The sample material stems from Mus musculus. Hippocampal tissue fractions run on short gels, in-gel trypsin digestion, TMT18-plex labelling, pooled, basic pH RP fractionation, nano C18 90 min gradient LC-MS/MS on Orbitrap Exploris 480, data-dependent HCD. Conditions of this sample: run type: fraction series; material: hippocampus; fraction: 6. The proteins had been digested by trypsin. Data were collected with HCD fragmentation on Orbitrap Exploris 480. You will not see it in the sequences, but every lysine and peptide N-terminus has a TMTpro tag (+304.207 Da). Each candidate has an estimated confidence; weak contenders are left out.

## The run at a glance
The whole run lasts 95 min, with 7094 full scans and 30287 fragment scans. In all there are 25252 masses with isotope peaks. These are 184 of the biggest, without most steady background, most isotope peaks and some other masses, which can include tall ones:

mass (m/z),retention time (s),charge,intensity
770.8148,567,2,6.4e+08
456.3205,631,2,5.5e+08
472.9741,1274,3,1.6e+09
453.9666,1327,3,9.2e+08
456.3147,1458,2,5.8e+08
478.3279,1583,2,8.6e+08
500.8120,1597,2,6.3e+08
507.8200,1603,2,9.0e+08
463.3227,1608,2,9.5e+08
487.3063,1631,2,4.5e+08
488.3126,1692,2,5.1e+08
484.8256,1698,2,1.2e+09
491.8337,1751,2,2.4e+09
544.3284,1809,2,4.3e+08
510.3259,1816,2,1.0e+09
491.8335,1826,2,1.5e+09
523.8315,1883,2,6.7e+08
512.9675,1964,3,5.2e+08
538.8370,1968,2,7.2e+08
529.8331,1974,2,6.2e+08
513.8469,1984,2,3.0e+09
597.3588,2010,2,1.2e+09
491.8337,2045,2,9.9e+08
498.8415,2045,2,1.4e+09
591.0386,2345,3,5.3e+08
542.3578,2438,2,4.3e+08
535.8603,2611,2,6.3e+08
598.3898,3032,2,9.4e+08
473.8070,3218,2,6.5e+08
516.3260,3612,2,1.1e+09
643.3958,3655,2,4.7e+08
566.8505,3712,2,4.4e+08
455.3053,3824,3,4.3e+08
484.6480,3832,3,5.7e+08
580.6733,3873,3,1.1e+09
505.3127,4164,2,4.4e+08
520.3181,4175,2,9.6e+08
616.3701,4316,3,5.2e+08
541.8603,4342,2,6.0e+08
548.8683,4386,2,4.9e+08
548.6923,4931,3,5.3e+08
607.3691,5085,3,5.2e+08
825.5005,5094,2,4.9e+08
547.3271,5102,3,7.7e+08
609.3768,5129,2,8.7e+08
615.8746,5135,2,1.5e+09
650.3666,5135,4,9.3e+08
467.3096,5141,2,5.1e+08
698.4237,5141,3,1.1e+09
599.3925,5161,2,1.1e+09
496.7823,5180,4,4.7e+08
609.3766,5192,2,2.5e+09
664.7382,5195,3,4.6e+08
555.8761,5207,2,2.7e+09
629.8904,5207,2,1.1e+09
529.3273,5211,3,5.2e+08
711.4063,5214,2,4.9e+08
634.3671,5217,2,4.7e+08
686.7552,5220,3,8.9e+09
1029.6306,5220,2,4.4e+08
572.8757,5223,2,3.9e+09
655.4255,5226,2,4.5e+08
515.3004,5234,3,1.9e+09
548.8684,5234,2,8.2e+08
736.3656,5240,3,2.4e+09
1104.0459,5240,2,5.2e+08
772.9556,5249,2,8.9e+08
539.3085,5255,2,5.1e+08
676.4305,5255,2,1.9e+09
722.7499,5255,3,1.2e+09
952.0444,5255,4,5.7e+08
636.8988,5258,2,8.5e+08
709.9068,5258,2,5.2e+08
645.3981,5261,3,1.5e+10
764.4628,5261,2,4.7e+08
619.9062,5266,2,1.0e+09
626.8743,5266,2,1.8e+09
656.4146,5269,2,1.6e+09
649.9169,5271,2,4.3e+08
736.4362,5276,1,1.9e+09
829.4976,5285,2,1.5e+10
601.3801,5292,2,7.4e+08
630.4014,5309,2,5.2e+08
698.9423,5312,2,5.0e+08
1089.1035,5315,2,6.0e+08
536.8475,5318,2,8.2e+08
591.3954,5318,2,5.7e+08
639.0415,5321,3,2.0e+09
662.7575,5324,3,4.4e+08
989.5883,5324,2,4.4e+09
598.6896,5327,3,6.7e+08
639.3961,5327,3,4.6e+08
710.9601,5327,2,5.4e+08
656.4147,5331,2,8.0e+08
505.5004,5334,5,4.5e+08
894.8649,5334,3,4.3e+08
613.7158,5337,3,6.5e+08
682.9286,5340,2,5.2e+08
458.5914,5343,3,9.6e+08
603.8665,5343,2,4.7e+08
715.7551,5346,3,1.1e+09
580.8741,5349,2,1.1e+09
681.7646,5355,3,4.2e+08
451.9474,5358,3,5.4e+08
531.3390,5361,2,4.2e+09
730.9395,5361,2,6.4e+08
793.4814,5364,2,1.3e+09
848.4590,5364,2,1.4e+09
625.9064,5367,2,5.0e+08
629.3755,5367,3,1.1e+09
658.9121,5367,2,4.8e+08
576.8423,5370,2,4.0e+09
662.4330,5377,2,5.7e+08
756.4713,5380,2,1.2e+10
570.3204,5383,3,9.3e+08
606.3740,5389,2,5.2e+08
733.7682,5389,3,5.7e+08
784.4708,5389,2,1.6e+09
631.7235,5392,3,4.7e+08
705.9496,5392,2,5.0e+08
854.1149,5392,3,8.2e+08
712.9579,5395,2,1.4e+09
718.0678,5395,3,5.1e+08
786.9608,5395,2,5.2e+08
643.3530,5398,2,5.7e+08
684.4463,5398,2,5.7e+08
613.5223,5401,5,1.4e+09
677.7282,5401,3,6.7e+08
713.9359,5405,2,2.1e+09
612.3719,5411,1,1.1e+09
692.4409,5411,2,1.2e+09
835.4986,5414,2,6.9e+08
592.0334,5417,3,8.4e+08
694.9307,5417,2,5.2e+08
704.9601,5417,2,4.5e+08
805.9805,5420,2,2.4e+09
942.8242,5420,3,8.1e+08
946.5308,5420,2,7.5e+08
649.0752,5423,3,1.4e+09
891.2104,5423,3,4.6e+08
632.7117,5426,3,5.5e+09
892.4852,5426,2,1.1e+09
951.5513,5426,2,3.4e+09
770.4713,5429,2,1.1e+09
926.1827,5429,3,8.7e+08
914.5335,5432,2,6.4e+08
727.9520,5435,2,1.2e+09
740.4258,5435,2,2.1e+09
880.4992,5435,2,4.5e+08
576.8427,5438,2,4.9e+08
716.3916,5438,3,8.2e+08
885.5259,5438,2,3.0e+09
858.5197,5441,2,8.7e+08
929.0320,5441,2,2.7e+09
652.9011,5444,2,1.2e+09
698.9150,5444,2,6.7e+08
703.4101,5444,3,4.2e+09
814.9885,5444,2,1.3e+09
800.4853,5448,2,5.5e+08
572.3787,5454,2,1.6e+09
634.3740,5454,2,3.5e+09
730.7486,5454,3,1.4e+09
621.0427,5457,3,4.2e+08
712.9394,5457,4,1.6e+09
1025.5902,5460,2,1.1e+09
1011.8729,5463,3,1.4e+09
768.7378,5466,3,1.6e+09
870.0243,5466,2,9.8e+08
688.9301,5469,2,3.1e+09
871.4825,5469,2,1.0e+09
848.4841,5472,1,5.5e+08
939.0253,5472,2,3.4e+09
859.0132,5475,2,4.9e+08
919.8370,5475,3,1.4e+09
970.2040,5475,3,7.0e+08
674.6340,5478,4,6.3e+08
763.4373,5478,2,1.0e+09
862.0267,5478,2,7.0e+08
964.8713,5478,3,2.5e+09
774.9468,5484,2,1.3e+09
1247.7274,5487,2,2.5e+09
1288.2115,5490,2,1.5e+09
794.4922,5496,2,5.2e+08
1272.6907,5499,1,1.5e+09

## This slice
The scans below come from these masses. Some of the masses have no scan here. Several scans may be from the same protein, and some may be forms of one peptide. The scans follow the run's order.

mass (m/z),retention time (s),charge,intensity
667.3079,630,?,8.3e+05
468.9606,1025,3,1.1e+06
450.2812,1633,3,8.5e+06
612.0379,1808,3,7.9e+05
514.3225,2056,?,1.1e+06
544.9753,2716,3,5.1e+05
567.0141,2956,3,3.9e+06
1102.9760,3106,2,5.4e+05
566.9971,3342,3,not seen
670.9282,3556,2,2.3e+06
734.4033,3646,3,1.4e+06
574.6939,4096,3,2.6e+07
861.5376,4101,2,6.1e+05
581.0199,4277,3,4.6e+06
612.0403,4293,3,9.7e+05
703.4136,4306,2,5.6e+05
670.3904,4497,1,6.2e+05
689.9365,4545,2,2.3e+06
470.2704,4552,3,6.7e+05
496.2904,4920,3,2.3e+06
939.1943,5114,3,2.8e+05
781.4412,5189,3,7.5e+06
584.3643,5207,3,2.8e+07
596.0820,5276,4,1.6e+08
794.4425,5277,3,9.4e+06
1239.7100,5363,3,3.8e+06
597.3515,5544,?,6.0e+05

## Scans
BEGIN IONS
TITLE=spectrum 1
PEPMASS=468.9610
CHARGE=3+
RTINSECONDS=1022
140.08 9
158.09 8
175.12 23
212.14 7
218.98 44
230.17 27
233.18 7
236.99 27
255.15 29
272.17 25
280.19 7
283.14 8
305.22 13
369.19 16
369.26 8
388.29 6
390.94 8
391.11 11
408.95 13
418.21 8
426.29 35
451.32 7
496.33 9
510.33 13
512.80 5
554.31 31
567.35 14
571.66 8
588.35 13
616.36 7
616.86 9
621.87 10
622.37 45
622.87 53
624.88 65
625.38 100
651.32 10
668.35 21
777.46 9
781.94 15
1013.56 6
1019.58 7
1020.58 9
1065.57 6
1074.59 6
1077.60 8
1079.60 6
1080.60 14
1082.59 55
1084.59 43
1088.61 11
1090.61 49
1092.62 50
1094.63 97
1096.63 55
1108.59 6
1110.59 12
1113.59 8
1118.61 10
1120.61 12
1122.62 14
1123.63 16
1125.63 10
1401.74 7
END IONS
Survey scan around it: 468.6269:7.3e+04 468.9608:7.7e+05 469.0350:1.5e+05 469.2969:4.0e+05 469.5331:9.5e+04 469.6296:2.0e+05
Peak identities: 175.12 (y1 +R) | 272.17 (y2 +P) | 554.31 (y5 +PAN) | 668.35 (y6 +N) | 369.26 (b1^2+ +K) | 426.29 (b2^2+ +N) | 510.33 (b4^2+ +PA) | 567.35 (b5^2+ +N) | 158.09 (y1-NH3) | 255.15 (y2-NH3) | 369.19 (y3-NH3) | 651.32 (y6-NH3) | 305.22 (cleaved tag)
Potential peptides:
1) KNPANPR | almost certain

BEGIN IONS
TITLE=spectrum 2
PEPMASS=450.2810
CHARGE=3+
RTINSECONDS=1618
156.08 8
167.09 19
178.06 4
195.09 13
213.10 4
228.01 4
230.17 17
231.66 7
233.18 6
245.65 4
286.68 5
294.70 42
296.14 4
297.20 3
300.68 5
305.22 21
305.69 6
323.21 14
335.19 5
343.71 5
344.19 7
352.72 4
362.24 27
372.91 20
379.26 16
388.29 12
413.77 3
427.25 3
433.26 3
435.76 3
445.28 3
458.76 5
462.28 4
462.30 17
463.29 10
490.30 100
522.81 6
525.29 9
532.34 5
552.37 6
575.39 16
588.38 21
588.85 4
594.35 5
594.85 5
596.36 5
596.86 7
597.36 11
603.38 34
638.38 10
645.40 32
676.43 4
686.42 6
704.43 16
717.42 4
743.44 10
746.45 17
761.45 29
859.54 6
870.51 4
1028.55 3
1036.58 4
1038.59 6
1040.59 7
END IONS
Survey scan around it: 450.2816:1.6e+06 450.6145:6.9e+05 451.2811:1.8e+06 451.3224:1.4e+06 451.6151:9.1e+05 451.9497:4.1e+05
Peak identities: 588.38 (y2 +HK) | 294.70 (y2^2+) | 645.40 (y3 +G) | 323.21 (y3^2+) | 746.45 (y4 +T) | 859.54 (y5 +L) | 362.24 (b1 +G) | 490.30 (b2 +Q) | 603.38 (b3 +L) | 704.43 (b4 +T) | 761.45 (b5 +G) | 686.42 (b4-H2O) | 743.44 (b5-H2O) | 462.30 (a2) | 575.39 (a3) | 676.43 (a4) | 167.09 (internal-GH-CO) | 195.09 (internal-GH) | 296.14 (internal-TGH) | 305.22 (cleaved tag)
Potential peptides:
1) GQLTGHK | almost certain

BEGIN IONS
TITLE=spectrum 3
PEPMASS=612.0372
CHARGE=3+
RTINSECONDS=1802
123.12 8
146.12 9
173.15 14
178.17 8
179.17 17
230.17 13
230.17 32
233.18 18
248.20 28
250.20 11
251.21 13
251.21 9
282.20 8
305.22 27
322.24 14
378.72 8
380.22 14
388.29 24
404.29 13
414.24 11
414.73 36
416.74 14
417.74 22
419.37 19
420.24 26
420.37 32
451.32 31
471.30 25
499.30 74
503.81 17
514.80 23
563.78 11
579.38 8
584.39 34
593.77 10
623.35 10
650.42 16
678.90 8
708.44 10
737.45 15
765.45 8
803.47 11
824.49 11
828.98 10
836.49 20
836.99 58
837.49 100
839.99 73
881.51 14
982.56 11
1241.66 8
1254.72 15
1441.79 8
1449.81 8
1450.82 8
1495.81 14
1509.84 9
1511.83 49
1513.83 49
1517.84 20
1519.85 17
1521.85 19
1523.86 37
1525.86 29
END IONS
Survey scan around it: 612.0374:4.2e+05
Peak identities: 451.32 (y1 +K) | 579.38 (y2 +Q) | 650.42 (y3 +A) | 737.45 (y4 +S) | 824.49 (y5 +S) | 881.51 (y6 +G) | 982.56 (y7 +T) | 420.24 (b1 +D) | 305.22 (cleaved tag)
Potential peptides:
1) DKTGSSAQK | highly likely

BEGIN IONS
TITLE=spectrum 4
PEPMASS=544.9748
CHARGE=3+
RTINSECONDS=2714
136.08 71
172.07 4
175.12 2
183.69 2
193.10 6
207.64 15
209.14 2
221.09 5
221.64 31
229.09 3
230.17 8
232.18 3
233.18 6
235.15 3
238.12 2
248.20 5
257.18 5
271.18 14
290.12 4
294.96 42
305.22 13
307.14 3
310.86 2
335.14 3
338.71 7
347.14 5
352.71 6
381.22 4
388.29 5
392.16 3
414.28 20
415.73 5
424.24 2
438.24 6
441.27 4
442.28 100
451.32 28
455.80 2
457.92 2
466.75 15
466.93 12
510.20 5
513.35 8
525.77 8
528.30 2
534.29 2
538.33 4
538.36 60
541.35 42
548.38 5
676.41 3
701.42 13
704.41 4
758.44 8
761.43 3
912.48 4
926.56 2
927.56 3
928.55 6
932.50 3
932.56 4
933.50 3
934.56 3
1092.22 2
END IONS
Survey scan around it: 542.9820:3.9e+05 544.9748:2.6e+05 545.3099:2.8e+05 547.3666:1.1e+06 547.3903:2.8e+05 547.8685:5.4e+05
Peak identities: 451.32 (y1 +K) | 538.36 (y2 +S) | 701.42 (y3 +Y) | 758.44 (y4 +G) | 442.28 (b1 +H) | 221.64 (b1^2+) | 541.35 (b2 +V) | 271.18 (b2^2+) | 704.41 (b3 +Y) | 352.71 (b3^2+) | 761.43 (b4 +G) | 381.22 (b4^2+) | 438.24 (b5^2+ +N) | 932.50 (b6 +G) | 466.75 (b6^2+) | 912.48 (y6-NH3) | 414.28 (a1) | 513.35 (a2) | 676.41 (a3) | 172.07 (internal-GN) | 193.10 (internal-YG-CO) | 221.09 (internal-YG) | 229.09 (internal-GNG) | 335.14 (internal-YGN) | 392.16 (internal-YGNG) | 136.08 (immonium Y) | 305.22 (cleaved tag) | 933.50 (b6 isotope)
Potential peptides:
1) HVYGNGYSK | almost certain

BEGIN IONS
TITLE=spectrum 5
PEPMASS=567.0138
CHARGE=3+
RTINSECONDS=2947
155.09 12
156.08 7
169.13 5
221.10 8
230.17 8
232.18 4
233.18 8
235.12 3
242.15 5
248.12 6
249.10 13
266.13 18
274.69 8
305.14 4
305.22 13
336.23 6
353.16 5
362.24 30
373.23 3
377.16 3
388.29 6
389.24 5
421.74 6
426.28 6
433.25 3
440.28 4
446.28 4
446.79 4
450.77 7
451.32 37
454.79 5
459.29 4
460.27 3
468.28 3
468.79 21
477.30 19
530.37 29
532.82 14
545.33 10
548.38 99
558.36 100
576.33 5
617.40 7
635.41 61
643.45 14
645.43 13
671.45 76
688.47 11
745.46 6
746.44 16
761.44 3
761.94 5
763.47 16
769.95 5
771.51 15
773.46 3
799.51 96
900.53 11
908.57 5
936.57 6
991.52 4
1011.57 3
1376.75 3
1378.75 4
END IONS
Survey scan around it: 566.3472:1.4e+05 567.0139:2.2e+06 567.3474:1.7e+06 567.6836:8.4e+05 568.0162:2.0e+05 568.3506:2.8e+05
Peak identities: 451.32 (y1 +K) | 548.38 (y2 +P) | 274.69 (y2^2+) | 635.41 (y3 +S) | 763.47 (y4 +Q) | 900.53 (y5 +H) | 450.77 (y5^2+) | 362.24 (b1 +G) | 459.29 (b2 +P) | 558.36 (b3 +V) | 671.45 (b4 +L) | 799.51 (b5 +Q) | 936.57 (b6 +H) | 468.79 (b6^2+) | 532.82 (b7^2+ +Q) | 576.33 (b8^2+ +S) | 617.40 (y3-H2O) | 745.46 (y4-H2O) | 746.44 (y4-NH3) | 373.23 (y4-H2O^2+) | 1011.57 (y6-NH3) | 460.27 (b6-NH3^2+) | 530.37 (a3) | 643.45 (a4) | 771.51 (a5) | 908.57 (a6) | 242.15 (internal-LQ) | 266.13 (internal-QH) | 353.16 (internal-HQS) | 305.22 (cleaved tag)
Potential peptides:
1) GPVLQHQSPK | almost certain

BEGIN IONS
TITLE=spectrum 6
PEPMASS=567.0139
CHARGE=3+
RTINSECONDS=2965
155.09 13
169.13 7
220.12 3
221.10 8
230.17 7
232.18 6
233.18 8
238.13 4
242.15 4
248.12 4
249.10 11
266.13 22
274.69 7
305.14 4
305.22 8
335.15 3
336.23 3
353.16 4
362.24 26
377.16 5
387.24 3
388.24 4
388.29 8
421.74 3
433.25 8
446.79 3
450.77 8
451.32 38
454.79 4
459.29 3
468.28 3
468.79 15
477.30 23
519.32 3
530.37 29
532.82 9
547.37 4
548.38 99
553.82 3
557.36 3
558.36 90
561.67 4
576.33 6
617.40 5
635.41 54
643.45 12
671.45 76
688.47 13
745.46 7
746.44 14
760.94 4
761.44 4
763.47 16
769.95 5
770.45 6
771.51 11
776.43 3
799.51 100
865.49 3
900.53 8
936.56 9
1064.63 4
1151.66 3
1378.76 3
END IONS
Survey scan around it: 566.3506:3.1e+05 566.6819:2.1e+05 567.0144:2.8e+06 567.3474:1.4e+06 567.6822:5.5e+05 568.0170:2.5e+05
The same precursor as scan 5 and at about the same time. Shared peaks include scan 5's b8^2+, y1, y2, y2^2+, y3, y4, y5 and y5^2+.
Peak identities: 451.32 (y1 +K) | 548.38 (y2 +P) | 274.69 (y2^2+) | 635.41 (y3 +S) | 763.47 (y4 +Q) | 900.53 (y5 +H) | 450.77 (y5^2+) | 362.24 (b1 +G) | 459.29 (b2 +P) | 558.36 (b3 +V) | 671.45 (b4 +L) | 799.51 (b5 +Q) | 936.56 (b6 +H) | 468.79 (b6^2+) | 1064.63 (b7 +Q) | 532.82 (b7^2+) | 1151.66 (b8 +S) | 576.33 (b8^2+) | 617.40 (y3-H2O) | 745.46 (y4-H2O) | 746.44 (y4-NH3) | 530.37 (a3) | 643.45 (a4) | 771.51 (a5) | 238.13 (internal-QH-CO) | 242.15 (internal-LQ) | 266.13 (internal-QH) | 335.15 (internal-HQS-H2O) | 353.16 (internal-HQS) | 305.22 (cleaved tag)
Potential peptides:
1) GPVLQHQSPK | almost certain

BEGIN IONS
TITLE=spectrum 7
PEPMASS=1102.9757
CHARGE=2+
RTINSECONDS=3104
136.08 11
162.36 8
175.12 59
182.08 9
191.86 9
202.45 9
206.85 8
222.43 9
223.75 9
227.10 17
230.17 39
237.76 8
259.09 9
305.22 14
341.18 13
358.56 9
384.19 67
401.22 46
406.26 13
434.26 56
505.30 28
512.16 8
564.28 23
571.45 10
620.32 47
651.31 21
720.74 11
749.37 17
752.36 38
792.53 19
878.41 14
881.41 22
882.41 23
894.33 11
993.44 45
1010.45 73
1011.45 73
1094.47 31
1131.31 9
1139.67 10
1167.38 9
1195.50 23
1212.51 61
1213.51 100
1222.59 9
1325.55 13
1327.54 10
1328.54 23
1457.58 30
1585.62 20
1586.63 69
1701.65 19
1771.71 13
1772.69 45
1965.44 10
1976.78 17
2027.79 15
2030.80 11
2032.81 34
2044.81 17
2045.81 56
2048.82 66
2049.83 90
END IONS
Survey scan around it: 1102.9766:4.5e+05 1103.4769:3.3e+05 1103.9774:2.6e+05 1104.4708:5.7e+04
Peak identities: 175.12 (y1 +R) | 401.22 (y3 +PE) | 564.28 (y4 +Y) | 651.31 (y5 +S) | 752.36 (y6 +T) | 881.41 (y7 +E) | 1010.45 (y8 +E) | 1212.51 (y10 +SD) | 1327.54 (y11 +D) | 1585.62 (y13 +EE) | 434.26 (b1 +E) | 505.30 (b2 +A) | 620.32 (b3 +D) | 749.37 (b4 +E) | 878.41 (b5 +E) | 993.44 (b6 +D) | 1195.50 (b8 +SD) | 384.19 (y3-NH3) | 406.26 (a1) | 227.10 (internal-PE) | 259.09 (internal-EE) | 136.08 (immonium Y) | 305.22 (cleaved tag) | 882.41 (y7 isotope) | 1011.45 (y8 isotope)
Potential peptides:
1) EADEEDSDEETSYPER | almost certain

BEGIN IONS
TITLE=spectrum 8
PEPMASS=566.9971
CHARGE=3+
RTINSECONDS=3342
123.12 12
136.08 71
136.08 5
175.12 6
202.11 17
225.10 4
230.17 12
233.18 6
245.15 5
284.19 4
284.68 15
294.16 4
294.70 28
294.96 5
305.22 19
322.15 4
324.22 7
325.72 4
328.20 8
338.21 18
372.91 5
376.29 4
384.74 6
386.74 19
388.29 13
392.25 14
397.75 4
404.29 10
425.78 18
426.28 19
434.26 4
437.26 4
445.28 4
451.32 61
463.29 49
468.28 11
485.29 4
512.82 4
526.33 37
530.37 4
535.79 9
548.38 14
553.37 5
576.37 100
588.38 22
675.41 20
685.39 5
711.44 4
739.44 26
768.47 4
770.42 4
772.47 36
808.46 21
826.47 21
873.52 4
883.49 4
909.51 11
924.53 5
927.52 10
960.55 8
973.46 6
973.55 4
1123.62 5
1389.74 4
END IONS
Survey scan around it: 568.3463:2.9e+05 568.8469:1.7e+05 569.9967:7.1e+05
Peak identities: 451.32 (y1 +K) | 588.38 (y2 +H) | 294.70 (y2^2+) | 675.41 (y3 +S) | 338.21 (y3^2+) | 772.47 (y4 +P) | 386.74 (y4^2+) | 873.52 (y5 +T) | 437.26 (y5^2+) | 960.55 (y6 +S) | 1123.62 (y7 +Y) | 392.25 (b1 +S) | 463.29 (b2 +A) | 576.37 (b3 +I) | 739.44 (b4 +Y) | 826.47 (b5 +S) | 927.52 (b6 +T) | 445.28 (b2-H2O) | 808.46 (b5-H2O) | 909.51 (b6-H2O) | 548.38 (a3) | 711.44 (a4) | 225.10 (internal-SH) | 322.15 (internal-PSH) | 136.08 (immonium Y) | 305.22 (cleaved tag)
Potential peptides:
1) SAIYSTPSHK | almost certain

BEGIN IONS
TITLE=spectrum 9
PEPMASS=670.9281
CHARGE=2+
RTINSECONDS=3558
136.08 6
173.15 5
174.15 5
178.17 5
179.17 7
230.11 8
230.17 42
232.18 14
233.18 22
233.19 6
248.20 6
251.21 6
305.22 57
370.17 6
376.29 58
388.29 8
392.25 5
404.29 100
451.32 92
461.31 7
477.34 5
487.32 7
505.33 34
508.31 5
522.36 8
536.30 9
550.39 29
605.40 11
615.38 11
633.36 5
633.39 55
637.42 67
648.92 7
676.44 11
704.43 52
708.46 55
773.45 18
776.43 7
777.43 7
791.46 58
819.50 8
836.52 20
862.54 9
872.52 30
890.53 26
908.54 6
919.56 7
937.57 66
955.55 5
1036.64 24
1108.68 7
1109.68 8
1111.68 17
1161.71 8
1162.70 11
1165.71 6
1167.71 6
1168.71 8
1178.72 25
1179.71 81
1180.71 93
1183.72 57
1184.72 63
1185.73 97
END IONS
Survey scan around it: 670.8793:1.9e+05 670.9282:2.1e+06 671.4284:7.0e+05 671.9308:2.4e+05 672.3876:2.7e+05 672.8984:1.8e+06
Peak identities: 451.32 (y1 +K) | 550.39 (y2 +V) | 637.42 (y3 +S) | 708.46 (y4 +A) | 836.52 (y5 +Q) | 937.57 (y6 +T) | 404.29 (b1 +V) | 505.33 (b2 +T) | 633.39 (b3 +Q) | 704.43 (b4 +A) | 791.46 (b5 +S) | 890.53 (b6 +V) | 819.50 (y5-NH3) | 919.56 (y6-H2O) | 487.32 (b2-H2O) | 615.38 (b3-H2O) | 773.45 (b5-H2O) | 872.52 (b6-H2O) | 376.29 (a1) | 477.34 (a2) | 605.40 (a3) | 676.44 (a4) | 862.54 (a6) | 230.11 (internal-TQ) | 305.22 (cleaved tag)
Potential peptides:
1) VTQASVK | almost certain

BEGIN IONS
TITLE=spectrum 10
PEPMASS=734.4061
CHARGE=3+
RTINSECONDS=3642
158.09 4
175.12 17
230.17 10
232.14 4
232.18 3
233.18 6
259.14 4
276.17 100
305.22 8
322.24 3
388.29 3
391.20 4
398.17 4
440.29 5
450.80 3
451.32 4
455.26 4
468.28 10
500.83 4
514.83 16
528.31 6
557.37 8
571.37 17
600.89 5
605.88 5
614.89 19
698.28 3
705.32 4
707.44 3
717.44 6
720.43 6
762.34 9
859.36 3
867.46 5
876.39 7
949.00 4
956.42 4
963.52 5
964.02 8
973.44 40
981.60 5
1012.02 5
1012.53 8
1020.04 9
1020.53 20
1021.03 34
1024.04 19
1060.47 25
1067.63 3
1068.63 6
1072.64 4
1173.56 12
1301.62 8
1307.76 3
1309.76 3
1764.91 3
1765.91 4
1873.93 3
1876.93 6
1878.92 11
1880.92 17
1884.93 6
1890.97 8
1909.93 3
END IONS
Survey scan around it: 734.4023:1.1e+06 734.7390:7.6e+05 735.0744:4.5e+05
Peak identities: 175.12 (y1 +R) | 276.17 (y2 +T) | 391.20 (y3 +D) | 705.32 (y6 +GQE) | 762.34 (y7 +G) | 876.39 (y8 +N) | 973.44 (y9 +P) | 1060.47 (y10 +S) | 1173.56 (y11 +L) | 1301.62 (y12 +Q) | 867.46 (y13^2+ +K) | 468.28 (b1 +Y) | 450.80 (b2^2+ +K) | 514.83 (b3^2+ +Q) | 571.37 (b4^2+ +L) | 614.89 (b5^2+ +S) | 720.43 (b7^2+ +PN) | 963.52 (b12^2+) | 158.09 (y1-NH3) | 259.14 (y2-NH3) | 859.36 (y8-NH3) | 956.42 (y9-NH3) | 605.88 (b5-H2O^2+) | 440.29 (a1) | 305.22 (cleaved tag) | 964.02 (b12^2+ isotope)
Potential peptides:
1) YKQLSPNGGQEDTR | almost certain

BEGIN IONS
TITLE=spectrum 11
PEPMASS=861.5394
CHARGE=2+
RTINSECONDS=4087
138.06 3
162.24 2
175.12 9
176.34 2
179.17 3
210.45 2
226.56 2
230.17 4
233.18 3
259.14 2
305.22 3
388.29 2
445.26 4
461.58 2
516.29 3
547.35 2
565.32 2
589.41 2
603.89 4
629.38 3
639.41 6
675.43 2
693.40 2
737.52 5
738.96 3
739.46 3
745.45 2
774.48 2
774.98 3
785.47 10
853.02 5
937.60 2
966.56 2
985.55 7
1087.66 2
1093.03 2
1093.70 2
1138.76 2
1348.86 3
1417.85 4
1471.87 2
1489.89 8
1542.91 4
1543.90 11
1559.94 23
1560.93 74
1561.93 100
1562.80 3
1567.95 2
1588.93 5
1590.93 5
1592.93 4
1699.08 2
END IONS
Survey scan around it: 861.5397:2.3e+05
Peak identities: 175.12 (y1 +R) | 445.26 (y4 +AQA) | 516.29 (y5 +A) | 629.38 (y6 +L) | 785.47 (y8 +GV) | 985.55 (y10 +AE) | 737.52 (b1 +K) | 937.60 (b3 +AE) | 1093.70 (b5 +GV) | 547.35 (b5^2+) | 603.89 (b6^2+ +L) | 639.41 (b7^2+ +A) | 1348.86 (b8 +A) | 738.96 (b9^2+ +Q) | 774.48 (b10^2+ +A) | 853.02 (precursor-NH3^2+) | 305.22 (cleaved tag) | 739.46 (b9^2+ isotope) | 774.98 (b10^2+ isotope)
Potential peptides:
1) KAEGVLAAQAR | almost certain

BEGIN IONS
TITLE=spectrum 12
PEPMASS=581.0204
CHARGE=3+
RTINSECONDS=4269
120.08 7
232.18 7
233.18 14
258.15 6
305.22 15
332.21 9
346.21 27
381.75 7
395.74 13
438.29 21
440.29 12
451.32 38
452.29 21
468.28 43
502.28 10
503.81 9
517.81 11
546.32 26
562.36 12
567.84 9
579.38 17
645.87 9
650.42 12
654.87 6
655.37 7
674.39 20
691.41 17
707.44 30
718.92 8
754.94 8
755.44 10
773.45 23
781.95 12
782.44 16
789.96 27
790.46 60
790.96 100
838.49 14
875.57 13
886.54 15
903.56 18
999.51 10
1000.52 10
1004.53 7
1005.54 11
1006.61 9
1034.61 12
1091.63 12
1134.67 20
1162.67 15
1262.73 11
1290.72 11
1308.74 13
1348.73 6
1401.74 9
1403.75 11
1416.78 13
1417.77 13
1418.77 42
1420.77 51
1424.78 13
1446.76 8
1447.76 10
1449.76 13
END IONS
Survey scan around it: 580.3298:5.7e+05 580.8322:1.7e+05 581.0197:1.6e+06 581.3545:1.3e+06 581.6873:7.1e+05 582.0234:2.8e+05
Peak identities: 451.32 (y1 +K) | 579.38 (y2 +Q) | 650.42 (y3 +A) | 707.44 (y4 +G) | 838.49 (y5 +M) | 691.41 (b3 +RTE) | 346.21 (b3^2+) | 395.74 (b4^2+ +V) | 903.56 (b5 +L) | 452.29 (b5^2+) | 1034.61 (b6 +M) | 517.81 (b6^2+) | 1091.63 (b7 +G) | 546.32 (b7^2+) | 1162.67 (b8 +A) | 1290.72 (b9 +Q) | 645.87 (b9^2+) | 562.36 (y2-NH3) | 1262.73 (y9-H2O) | 674.39 (b3-NH3) | 773.45 (b4-NH3) | 886.54 (b5-NH3) | 875.57 (a5) | 1006.61 (a6) | 1134.67 (a8) | 305.22 (cleaved tag)
Potential peptides:
1) RTEVLMGAQK | almost certain

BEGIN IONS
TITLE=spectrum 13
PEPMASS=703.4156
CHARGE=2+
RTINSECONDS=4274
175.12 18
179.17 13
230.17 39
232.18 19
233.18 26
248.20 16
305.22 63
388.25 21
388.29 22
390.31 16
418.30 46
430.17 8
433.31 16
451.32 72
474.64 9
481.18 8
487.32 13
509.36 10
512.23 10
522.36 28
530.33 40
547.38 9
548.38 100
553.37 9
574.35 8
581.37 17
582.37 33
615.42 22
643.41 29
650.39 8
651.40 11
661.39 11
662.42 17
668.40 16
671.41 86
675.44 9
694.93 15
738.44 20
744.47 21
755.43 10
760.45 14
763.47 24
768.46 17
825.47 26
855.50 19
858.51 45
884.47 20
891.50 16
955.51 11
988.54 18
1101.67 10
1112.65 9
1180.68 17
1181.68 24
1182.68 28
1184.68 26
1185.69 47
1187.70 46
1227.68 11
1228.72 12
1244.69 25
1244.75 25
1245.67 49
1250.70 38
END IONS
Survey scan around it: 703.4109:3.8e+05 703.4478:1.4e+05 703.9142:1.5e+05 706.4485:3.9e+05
Peak identities: 451.32 (y1 +K) | 522.36 (y2 +A) | 651.40 (y3 +E) | 738.44 (y4 +S) | 825.47 (y5 +S) | 988.54 (y6 +Y) | 418.30 (b1 +L) | 581.37 (b2 +Y) | 668.40 (b3 +S) | 755.43 (b4 +S) | 884.47 (b5 +E) | 955.51 (b6 +A) | 433.31 (y1-H2O) | 650.39 (b3-H2O) | 390.31 (a1) | 553.37 (a2) | 305.22 (cleaved tag)
Potential peptides:
1) LYSSEAK | almost certain

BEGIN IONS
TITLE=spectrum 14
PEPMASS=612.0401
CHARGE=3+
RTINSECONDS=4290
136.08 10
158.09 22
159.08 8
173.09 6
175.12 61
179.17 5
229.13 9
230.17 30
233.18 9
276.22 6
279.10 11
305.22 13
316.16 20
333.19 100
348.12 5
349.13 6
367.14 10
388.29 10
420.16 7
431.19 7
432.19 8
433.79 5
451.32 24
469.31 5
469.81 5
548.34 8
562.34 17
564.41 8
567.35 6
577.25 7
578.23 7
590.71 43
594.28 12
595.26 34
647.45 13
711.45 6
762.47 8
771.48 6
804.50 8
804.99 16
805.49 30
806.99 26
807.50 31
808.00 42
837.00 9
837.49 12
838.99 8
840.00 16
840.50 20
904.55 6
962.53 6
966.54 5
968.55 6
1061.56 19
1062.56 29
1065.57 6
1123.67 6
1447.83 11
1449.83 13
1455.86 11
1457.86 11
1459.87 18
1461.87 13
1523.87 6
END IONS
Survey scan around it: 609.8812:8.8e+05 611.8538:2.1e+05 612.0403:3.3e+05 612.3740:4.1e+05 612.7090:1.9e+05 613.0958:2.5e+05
Peak identities: 451.32 (y1 +K) | 564.41 (y2 +L) | 711.45 (y3 +M(ox)) | 968.55 (y6 +AAD) | 433.79 (b2^2+ +KE) | 469.31 (b3^2+ +A) | 1123.67 (b5 +AD) | 562.34 (b5^2+) | 647.45 (y3-CH4SO) | 762.47 (y4-CH4SO) | 904.55 (y6-CH4SO) | 590.71 (precursor-CH4SO^3+) | 305.22 (cleaved tag) | 469.81 (b3^2+ isotope)
Potential peptides:
1) KEAADM(ox)LK | highly likely

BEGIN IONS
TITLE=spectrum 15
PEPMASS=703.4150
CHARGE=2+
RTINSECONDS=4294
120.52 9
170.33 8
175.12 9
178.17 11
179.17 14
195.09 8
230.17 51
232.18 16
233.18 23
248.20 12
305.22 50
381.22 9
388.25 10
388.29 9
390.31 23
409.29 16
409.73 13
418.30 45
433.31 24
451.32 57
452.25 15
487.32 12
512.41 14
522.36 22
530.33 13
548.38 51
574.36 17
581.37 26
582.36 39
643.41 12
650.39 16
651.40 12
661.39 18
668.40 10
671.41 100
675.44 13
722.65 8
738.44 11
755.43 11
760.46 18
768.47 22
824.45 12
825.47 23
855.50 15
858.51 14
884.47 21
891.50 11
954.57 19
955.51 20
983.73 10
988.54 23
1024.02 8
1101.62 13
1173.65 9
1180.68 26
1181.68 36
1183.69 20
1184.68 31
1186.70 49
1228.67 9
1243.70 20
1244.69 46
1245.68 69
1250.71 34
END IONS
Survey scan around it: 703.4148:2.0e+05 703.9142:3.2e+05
Same precursor as scan 13 and at about the same time. Shared peaks include that scan's b5, b6, y1, y2, y3, y4, y5 and y6.
Peak identities: 451.32 (y1 +K) | 522.36 (y2 +A) | 651.40 (y3 +E) | 738.44 (y4 +S) | 825.47 (y5 +S) | 988.54 (y6 +Y) | 418.30 (b1 +L) | 581.37 (b2 +Y) | 668.40 (b3 +S) | 755.43 (b4 +S) | 884.47 (b5 +E) | 955.51 (b6 +A) | 433.31 (y1-H2O) | 650.39 (b3-H2O) | 390.31 (a1) | 305.22 (cleaved tag)
Potential peptides:
1) LYSSEAK | almost certain

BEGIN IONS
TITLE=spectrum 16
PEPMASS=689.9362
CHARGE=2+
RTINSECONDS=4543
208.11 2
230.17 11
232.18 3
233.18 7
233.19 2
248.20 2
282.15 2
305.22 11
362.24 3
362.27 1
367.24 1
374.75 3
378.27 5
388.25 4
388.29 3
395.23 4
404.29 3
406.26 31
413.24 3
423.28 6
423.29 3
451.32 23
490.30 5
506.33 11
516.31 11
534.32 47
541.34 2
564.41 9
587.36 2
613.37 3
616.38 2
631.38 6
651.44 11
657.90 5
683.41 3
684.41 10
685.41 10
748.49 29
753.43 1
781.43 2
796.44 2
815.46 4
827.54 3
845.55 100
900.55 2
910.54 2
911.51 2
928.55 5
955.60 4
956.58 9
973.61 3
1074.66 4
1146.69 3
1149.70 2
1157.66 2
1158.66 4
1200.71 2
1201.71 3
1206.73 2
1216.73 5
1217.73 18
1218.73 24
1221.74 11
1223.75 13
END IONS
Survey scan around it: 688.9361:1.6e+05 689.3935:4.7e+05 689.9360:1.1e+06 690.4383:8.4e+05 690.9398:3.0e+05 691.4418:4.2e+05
Peak identities: 451.32 (y1 +K) | 564.41 (y2 +L) | 651.44 (y3 +S) | 748.49 (y4 +P) | 374.75 (y4^2+) | 845.55 (y5 +P) | 423.28 (y5^2+) | 973.61 (y6 +Q) | 406.26 (b1 +T) | 534.32 (b2 +Q) | 631.38 (b3 +P) | 815.46 (b5 +PS) | 928.55 (b6 +L) | 827.54 (y5-H2O) | 955.60 (y6-H2O) | 956.58 (y6-NH3) | 516.31 (b2-H2O) | 613.37 (b3-H2O) | 910.54 (b6-H2O) | 378.27 (a1) | 506.33 (a2) | 900.55 (a6) | 282.15 (internal-PPS) | 395.23 (internal-PPSL) | 305.22 (cleaved tag)
Potential peptides:
1) TQPPSLK | almost certain

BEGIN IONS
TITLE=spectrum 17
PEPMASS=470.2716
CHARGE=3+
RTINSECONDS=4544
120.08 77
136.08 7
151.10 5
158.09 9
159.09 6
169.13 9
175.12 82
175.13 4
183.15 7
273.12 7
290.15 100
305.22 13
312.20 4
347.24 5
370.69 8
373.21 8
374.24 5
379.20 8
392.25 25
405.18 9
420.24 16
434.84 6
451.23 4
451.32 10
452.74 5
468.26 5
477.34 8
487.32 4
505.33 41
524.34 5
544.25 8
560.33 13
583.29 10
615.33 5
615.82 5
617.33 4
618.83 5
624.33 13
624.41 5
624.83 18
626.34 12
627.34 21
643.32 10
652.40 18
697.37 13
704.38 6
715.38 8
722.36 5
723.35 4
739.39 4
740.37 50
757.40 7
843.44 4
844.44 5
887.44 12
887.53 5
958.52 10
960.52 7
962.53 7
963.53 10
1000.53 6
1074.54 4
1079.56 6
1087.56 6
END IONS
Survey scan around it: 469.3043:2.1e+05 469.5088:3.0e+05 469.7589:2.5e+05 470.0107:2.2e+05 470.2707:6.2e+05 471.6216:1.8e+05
Peak identities: 175.12 (y1 +R) | 290.15 (y2 +D) | 405.18 (y3 +D) | 757.40 (y6 +PVR) | 379.20 (y6^2+) | 452.74 (y7^2+ +F) | 392.25 (b1 +S) | 505.33 (b2 +L) | 652.40 (b3 +F) | 560.33 (b7^2+) | 158.09 (y1-NH3) | 273.12 (y2-NH3) | 544.25 (y4-NH3) | 643.32 (y5-NH3) | 739.39 (y6-H2O) | 740.37 (y6-NH3) | 370.69 (y6-NH3^2+) | 887.44 (y7-NH3) | 1000.53 (y8-NH3) | 487.32 (b2-H2O) | 477.34 (a2) | 624.41 (a3) | 468.26 (internal-PVRD) | 583.29 (internal-PVRDD) | 120.08 (immonium F) | 305.22 (cleaved tag)
Potential peptides:
1) SLFPVRDDR | almost certain

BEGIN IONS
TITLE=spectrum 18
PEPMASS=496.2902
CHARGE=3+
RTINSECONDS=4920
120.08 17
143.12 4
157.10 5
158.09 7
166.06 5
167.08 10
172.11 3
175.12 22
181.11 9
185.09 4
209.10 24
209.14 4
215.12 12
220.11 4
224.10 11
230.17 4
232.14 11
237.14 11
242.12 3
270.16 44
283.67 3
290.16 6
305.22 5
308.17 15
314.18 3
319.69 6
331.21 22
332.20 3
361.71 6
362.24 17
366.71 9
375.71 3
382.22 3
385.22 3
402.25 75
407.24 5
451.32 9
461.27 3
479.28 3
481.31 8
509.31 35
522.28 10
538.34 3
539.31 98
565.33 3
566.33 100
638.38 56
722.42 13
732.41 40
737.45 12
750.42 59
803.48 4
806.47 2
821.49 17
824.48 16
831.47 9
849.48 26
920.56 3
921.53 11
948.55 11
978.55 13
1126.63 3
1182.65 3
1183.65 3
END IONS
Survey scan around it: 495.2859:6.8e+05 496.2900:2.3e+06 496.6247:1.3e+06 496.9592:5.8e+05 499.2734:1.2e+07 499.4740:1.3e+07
Peak identities: 175.12 (y1 +R) | 232.14 (y2 +G) | 331.21 (y3 +V) | 402.25 (y4 +A) | 539.31 (y5 +H) | 270.16 (y5^2+) | 638.38 (y6 +V) | 319.69 (y6^2+) | 737.45 (y7 +V) | 824.48 (y8 +S) | 921.53 (y9 +P) | 461.27 (y9^2+) | 978.55 (y10 +G) | 362.24 (b1 +G) | 509.31 (b2 +F) | 566.33 (b3 +G) | 750.42 (b5 +PS) | 849.48 (b6 +V) | 948.55 (b7 +V) | 158.09 (y1-NH3) | 215.12 (y2-NH3) | 314.18 (y3-NH3) | 385.22 (y4-NH3) | 522.28 (y5-NH3) | 806.47 (y8-H2O) | 732.41 (b5-H2O) | 831.47 (b6-H2O) | 481.31 (a2) | 538.34 (a3) | 722.42 (a5) | 821.49 (a6) | 920.56 (a7) | 157.10 (internal-VG) | 167.08 (internal-PS-H2O) | 181.11 (internal-HA-CO) | 185.09 (internal-PS) | 209.10 (internal-HA) | 209.14 (internal-VH-CO) | 224.10 (internal-GPS-H2O) | 237.14 (internal-VH) | 242.12 (internal-GPS) | 308.17 (internal-VHA) | 407.24 (internal-VVHA) | 120.08 (immonium F) | 305.22 (cleaved tag)
Potential peptides:
1) GFGPSVVHAVGR | almost certain

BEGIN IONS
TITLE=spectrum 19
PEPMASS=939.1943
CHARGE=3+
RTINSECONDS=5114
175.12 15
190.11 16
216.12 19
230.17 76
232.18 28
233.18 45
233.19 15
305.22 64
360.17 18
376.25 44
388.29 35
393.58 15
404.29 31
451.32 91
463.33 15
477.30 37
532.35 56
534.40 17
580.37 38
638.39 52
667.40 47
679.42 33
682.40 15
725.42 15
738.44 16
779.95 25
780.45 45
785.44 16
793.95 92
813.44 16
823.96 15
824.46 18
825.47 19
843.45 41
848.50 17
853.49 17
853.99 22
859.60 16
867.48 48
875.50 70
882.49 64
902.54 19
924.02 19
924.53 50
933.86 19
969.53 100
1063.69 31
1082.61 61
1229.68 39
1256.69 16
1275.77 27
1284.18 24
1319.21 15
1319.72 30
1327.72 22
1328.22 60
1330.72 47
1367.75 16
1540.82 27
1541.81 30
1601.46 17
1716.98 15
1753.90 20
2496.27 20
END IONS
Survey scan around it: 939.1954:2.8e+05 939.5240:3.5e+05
Peak identities: 451.32 (y1 +K) | 580.37 (y2 +E) | 667.40 (y3 +S) | 738.44 (y4 +A) | 825.47 (y5 +S) | 882.49 (y6 +G) | 969.53 (y7 +S) | 1082.61 (y8 +I) | 1229.68 (y9 +F) | 1540.82 (y12 +SSH) | 376.25 (b1 +A) | 477.30 (b2 +T) | 1063.69 (b5 +GPK) | 532.35 (b5^2+) | 1275.77 (b7 +PD) | 638.39 (b7^2+) | 725.42 (b9^2+ +SS) | 793.95 (b10^2+ +H) | 867.48 (b11^2+ +F) | 924.02 (b12^2+ +I) | 305.22 (cleaved tag)
Potential peptides:
1) ATGPKPDSSHFISGSASEK | almost certain

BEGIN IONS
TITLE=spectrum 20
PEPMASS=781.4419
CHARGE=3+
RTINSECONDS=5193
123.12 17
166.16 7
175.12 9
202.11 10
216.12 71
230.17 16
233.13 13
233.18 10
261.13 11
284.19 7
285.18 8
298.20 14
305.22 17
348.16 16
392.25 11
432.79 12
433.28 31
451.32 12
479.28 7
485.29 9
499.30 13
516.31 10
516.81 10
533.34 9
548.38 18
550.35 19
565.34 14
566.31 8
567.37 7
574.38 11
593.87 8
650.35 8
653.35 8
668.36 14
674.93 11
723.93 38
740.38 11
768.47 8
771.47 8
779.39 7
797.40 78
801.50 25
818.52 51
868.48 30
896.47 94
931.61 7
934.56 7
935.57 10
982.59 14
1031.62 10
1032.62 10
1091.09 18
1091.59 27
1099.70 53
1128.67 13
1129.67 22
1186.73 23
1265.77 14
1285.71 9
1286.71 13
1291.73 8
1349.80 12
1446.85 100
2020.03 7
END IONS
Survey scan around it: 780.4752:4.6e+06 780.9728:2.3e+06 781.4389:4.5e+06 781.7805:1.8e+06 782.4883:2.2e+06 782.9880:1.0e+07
Peak identities: 175.12 (y1 +R) | 818.52 (y4 +PNK) | 931.61 (y5 +I) | 1099.70 (y7 +PA) | 550.35 (y7^2+) | 1186.73 (y8 +S) | 593.87 (y8^2+) | 1349.80 (y9 +Y) | 1446.85 (y10 +P) | 723.93 (y10^2+) | 392.25 (b1 +S) | 479.28 (b2 +S) | 566.31 (b3 +S) | 653.35 (b4 +S) | 740.38 (b5 +S) | 797.40 (b6 +G) | 896.47 (b7 +V) | 801.50 (y4-NH3) | 779.39 (b6-H2O) | 868.48 (a7) | 233.13 (internal-PY-CO) | 261.13 (internal-PY) | 348.16 (internal-PYS) | 305.22 (cleaved tag)
Potential peptides:
1) SSSSSGVPYSPAIPNKR | almost certain

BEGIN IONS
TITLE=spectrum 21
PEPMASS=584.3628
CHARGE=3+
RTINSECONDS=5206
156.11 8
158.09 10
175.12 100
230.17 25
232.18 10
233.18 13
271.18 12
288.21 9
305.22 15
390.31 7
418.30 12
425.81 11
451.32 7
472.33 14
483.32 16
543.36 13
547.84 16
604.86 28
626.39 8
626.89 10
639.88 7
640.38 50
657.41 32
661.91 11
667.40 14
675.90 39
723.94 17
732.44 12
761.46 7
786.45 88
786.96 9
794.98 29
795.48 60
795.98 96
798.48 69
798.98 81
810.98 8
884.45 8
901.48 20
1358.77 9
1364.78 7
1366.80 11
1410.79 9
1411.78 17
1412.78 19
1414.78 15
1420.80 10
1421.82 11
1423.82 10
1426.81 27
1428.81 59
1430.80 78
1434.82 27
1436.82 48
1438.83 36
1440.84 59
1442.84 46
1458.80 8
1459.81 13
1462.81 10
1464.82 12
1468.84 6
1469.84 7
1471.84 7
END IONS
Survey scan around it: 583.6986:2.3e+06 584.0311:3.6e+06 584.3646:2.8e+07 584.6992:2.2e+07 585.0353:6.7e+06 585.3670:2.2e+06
Peak identities: 175.12 (y1 +R) | 288.21 (y2 +I) | 472.33 (y4 +AL) | 543.36 (y5 +A) | 657.41 (y6 +N) | 786.45 (y7 +E) | 901.48 (y8 +D) | 667.40 (y9^2+ +K) | 418.30 (b1 +L) | 425.81 (b2^2+ +K) | 483.32 (b3^2+ +D) | 547.84 (b4^2+ +E) | 604.86 (b5^2+ +N) | 640.38 (b6^2+ +A) | 675.90 (b7^2+ +A) | 732.44 (b8^2+ +L) | 158.09 (y1-NH3) | 271.18 (y2-NH3) | 884.45 (y8-NH3) | 723.94 (b8-NH3^2+) | 390.31 (a1) | 305.22 (cleaved tag)
Potential peptides:
1) LKDENAALIR | almost certain

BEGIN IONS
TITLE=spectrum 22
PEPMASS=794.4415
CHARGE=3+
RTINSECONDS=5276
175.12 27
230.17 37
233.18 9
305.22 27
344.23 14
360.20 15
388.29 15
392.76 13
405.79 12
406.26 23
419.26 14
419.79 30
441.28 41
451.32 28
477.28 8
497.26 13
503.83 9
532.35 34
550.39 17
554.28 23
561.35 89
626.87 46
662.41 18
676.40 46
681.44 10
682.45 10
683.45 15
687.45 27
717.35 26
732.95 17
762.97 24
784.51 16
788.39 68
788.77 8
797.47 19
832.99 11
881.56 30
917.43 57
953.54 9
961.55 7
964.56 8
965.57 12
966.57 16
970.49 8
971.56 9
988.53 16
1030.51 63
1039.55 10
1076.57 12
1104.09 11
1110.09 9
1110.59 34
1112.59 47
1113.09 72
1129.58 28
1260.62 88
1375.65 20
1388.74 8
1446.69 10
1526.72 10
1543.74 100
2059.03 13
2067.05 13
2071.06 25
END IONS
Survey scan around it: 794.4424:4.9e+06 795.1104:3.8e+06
Peak identities: 175.12 (y1 +R) | 360.20 (y3 +GQ) | 497.26 (y4 +H) | 554.28 (y5 +G) | 717.35 (y6 +Y) | 788.39 (y7 +A) | 917.43 (y8 +E) | 1030.51 (y9 +I) | 1129.58 (y10 +V) | 1260.62 (y11 +M) | 1375.65 (y12 +D) | 1446.69 (y13 +A) | 1543.74 (y14 +P) | 988.53 (y15^2+ +K) | 406.26 (b1 +T) | 419.79 (b2^2+ +K) | 503.83 (b4^2+ +PA) | 561.35 (b5^2+ +D) | 626.87 (b6^2+ +M) | 676.40 (b7^2+ +V) | 732.95 (b8^2+ +I) | 797.47 (b9^2+ +E) | 832.99 (b10^2+ +A) | 1526.72 (y14-NH3) | 788.77 (precursor-NH3^3+) | 305.22 (cleaved tag)
Potential peptides:
1) TKPADMVIEAYGHGQR | almost certain

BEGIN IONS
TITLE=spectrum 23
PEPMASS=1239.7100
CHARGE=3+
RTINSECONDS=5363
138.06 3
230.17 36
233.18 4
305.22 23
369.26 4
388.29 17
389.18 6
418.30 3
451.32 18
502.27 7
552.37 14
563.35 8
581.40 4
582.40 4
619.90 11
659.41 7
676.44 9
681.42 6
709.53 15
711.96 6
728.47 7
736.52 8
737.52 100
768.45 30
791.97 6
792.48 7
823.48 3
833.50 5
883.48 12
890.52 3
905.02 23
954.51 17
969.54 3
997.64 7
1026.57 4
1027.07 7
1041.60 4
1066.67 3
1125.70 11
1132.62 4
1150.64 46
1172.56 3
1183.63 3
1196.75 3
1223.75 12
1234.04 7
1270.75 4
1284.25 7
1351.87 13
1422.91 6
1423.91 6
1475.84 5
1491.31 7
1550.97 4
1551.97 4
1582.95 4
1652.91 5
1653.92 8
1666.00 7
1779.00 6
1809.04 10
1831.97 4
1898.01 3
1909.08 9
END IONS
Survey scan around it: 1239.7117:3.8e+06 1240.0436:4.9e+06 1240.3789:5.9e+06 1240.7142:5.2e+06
Peak identities: 451.32 (y1 +K) | 552.37 (y2 +T) | 681.42 (y3 +E) | 768.45 (y4 +S) | 883.48 (y5 +D) | 954.51 (y6 +A) | 1150.64 (y8 +PV) | 1582.95 (y9 +K) | 791.97 (y9^2+) | 1809.04 (y11 +PE) | 905.02 (y11^2+) | 969.54 (y12^2+ +E) | 1026.57 (y13^2+ +N) | 1183.63 (y16^2+ +AQD) | 737.52 (b1 +K) | 369.26 (b1^2+) | 997.64 (b3 +PY) | 1125.70 (b4 +Q) | 563.35 (b4^2+) | 619.90 (b5^2+ +L) | 1351.87 (b6 +I) | 676.44 (b6^2+) | 1422.91 (b7 +A) | 711.96 (b7^2+) | 1550.97 (b8 +Q) | 1666.00 (b9 +D) | 833.50 (b9^2+) | 890.52 (b10^2+ +N) | 1909.08 (b11 +E) | 1284.25 (b14^2+ +PEK) | 1132.62 (y8-H2O) | 709.53 (a1) | 1234.04 (precursor-NH3^3+) | 389.18 (internal-PYQ) | 502.27 (internal-PYQL) | 659.41 (internal-PEK) | 305.22 (cleaved tag) | 792.48 (y9^2+ isotope) | 1027.07 (y13^2+ isotope) | 1423.91 (b7 isotope) | 1551.97 (b8 isotope)
Potential peptides:
1) KPYQLIAQDNEPEKPVADSETK | almost certain

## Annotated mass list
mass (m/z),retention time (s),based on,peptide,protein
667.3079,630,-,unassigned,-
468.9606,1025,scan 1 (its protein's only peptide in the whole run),KNPANPR,Slc12a5 (rests on one peptide)
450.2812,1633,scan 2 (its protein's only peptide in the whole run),GQLTGHK,Usp15 (rests on one peptide)
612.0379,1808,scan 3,DKTGSSAQK,Polr2a
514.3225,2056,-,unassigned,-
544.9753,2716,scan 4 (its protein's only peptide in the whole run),HVYGNGYSK,Nectin1 (rests on one peptide)
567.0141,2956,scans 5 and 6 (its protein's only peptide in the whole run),GPVLQHQSPK,Thra (rests on one peptide)
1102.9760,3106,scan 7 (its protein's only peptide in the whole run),EADEEDSDEETSYPER,Mtres1 (rests on one peptide)
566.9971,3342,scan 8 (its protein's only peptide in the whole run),SAIYSTPSHK,Slc39a10 (rests on one peptide)
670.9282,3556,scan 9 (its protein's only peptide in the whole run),VTQASVK,Tulp1 (or a close relative) (rests on one peptide)
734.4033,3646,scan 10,YKQLSPNGGQEDTR,Mapk8ip3
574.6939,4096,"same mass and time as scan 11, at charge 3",KAEGVLAAQAR,Lamb2
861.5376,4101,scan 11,KAEGVLAAQAR,Lamb2
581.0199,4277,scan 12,RTEVLMGAQK,Lamb2
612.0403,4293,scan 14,KEAADM(ox)LK,Dnm1l
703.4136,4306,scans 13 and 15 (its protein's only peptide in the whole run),LYSSEAK,Nab1 (rests on one peptide)
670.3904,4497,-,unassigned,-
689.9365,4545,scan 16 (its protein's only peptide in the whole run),TQPPSLK,Spred1 (rests on one peptide)
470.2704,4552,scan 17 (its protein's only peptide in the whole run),SLFPVRDDR,Kif13b (rests on one peptide)
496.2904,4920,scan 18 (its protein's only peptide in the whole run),GFGPSVVHAVGR,Prex2 (rests on one peptide)
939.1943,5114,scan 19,ATGPKPDSSHFISGSASEK,Lmo7
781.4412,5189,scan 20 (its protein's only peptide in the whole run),SSSSSGVPYSPAIPNKR,Exoc7 (rests on one peptide)
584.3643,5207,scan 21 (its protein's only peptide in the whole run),LKDENAALIR,Ppp1r12c (rests on one peptide)
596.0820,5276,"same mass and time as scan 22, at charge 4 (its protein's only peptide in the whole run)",TKPADMVIEAYGHGQR,Plpbp (rests on one peptide)
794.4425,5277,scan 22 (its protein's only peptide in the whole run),TKPADMVIEAYGHGQR,Plpbp (rests on one peptide)
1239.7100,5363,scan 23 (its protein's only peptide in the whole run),KPYQLIAQDNEPEKPVADSETK,Slc1a3 (rests on one peptide)
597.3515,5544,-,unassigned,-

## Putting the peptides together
- Scans 11 and 12: 2 peptides of Laminin subunit beta-2 (Lamb2, Q61292). These scans cover residues 1368-1377 and 1721-1731 of its 1799 residues.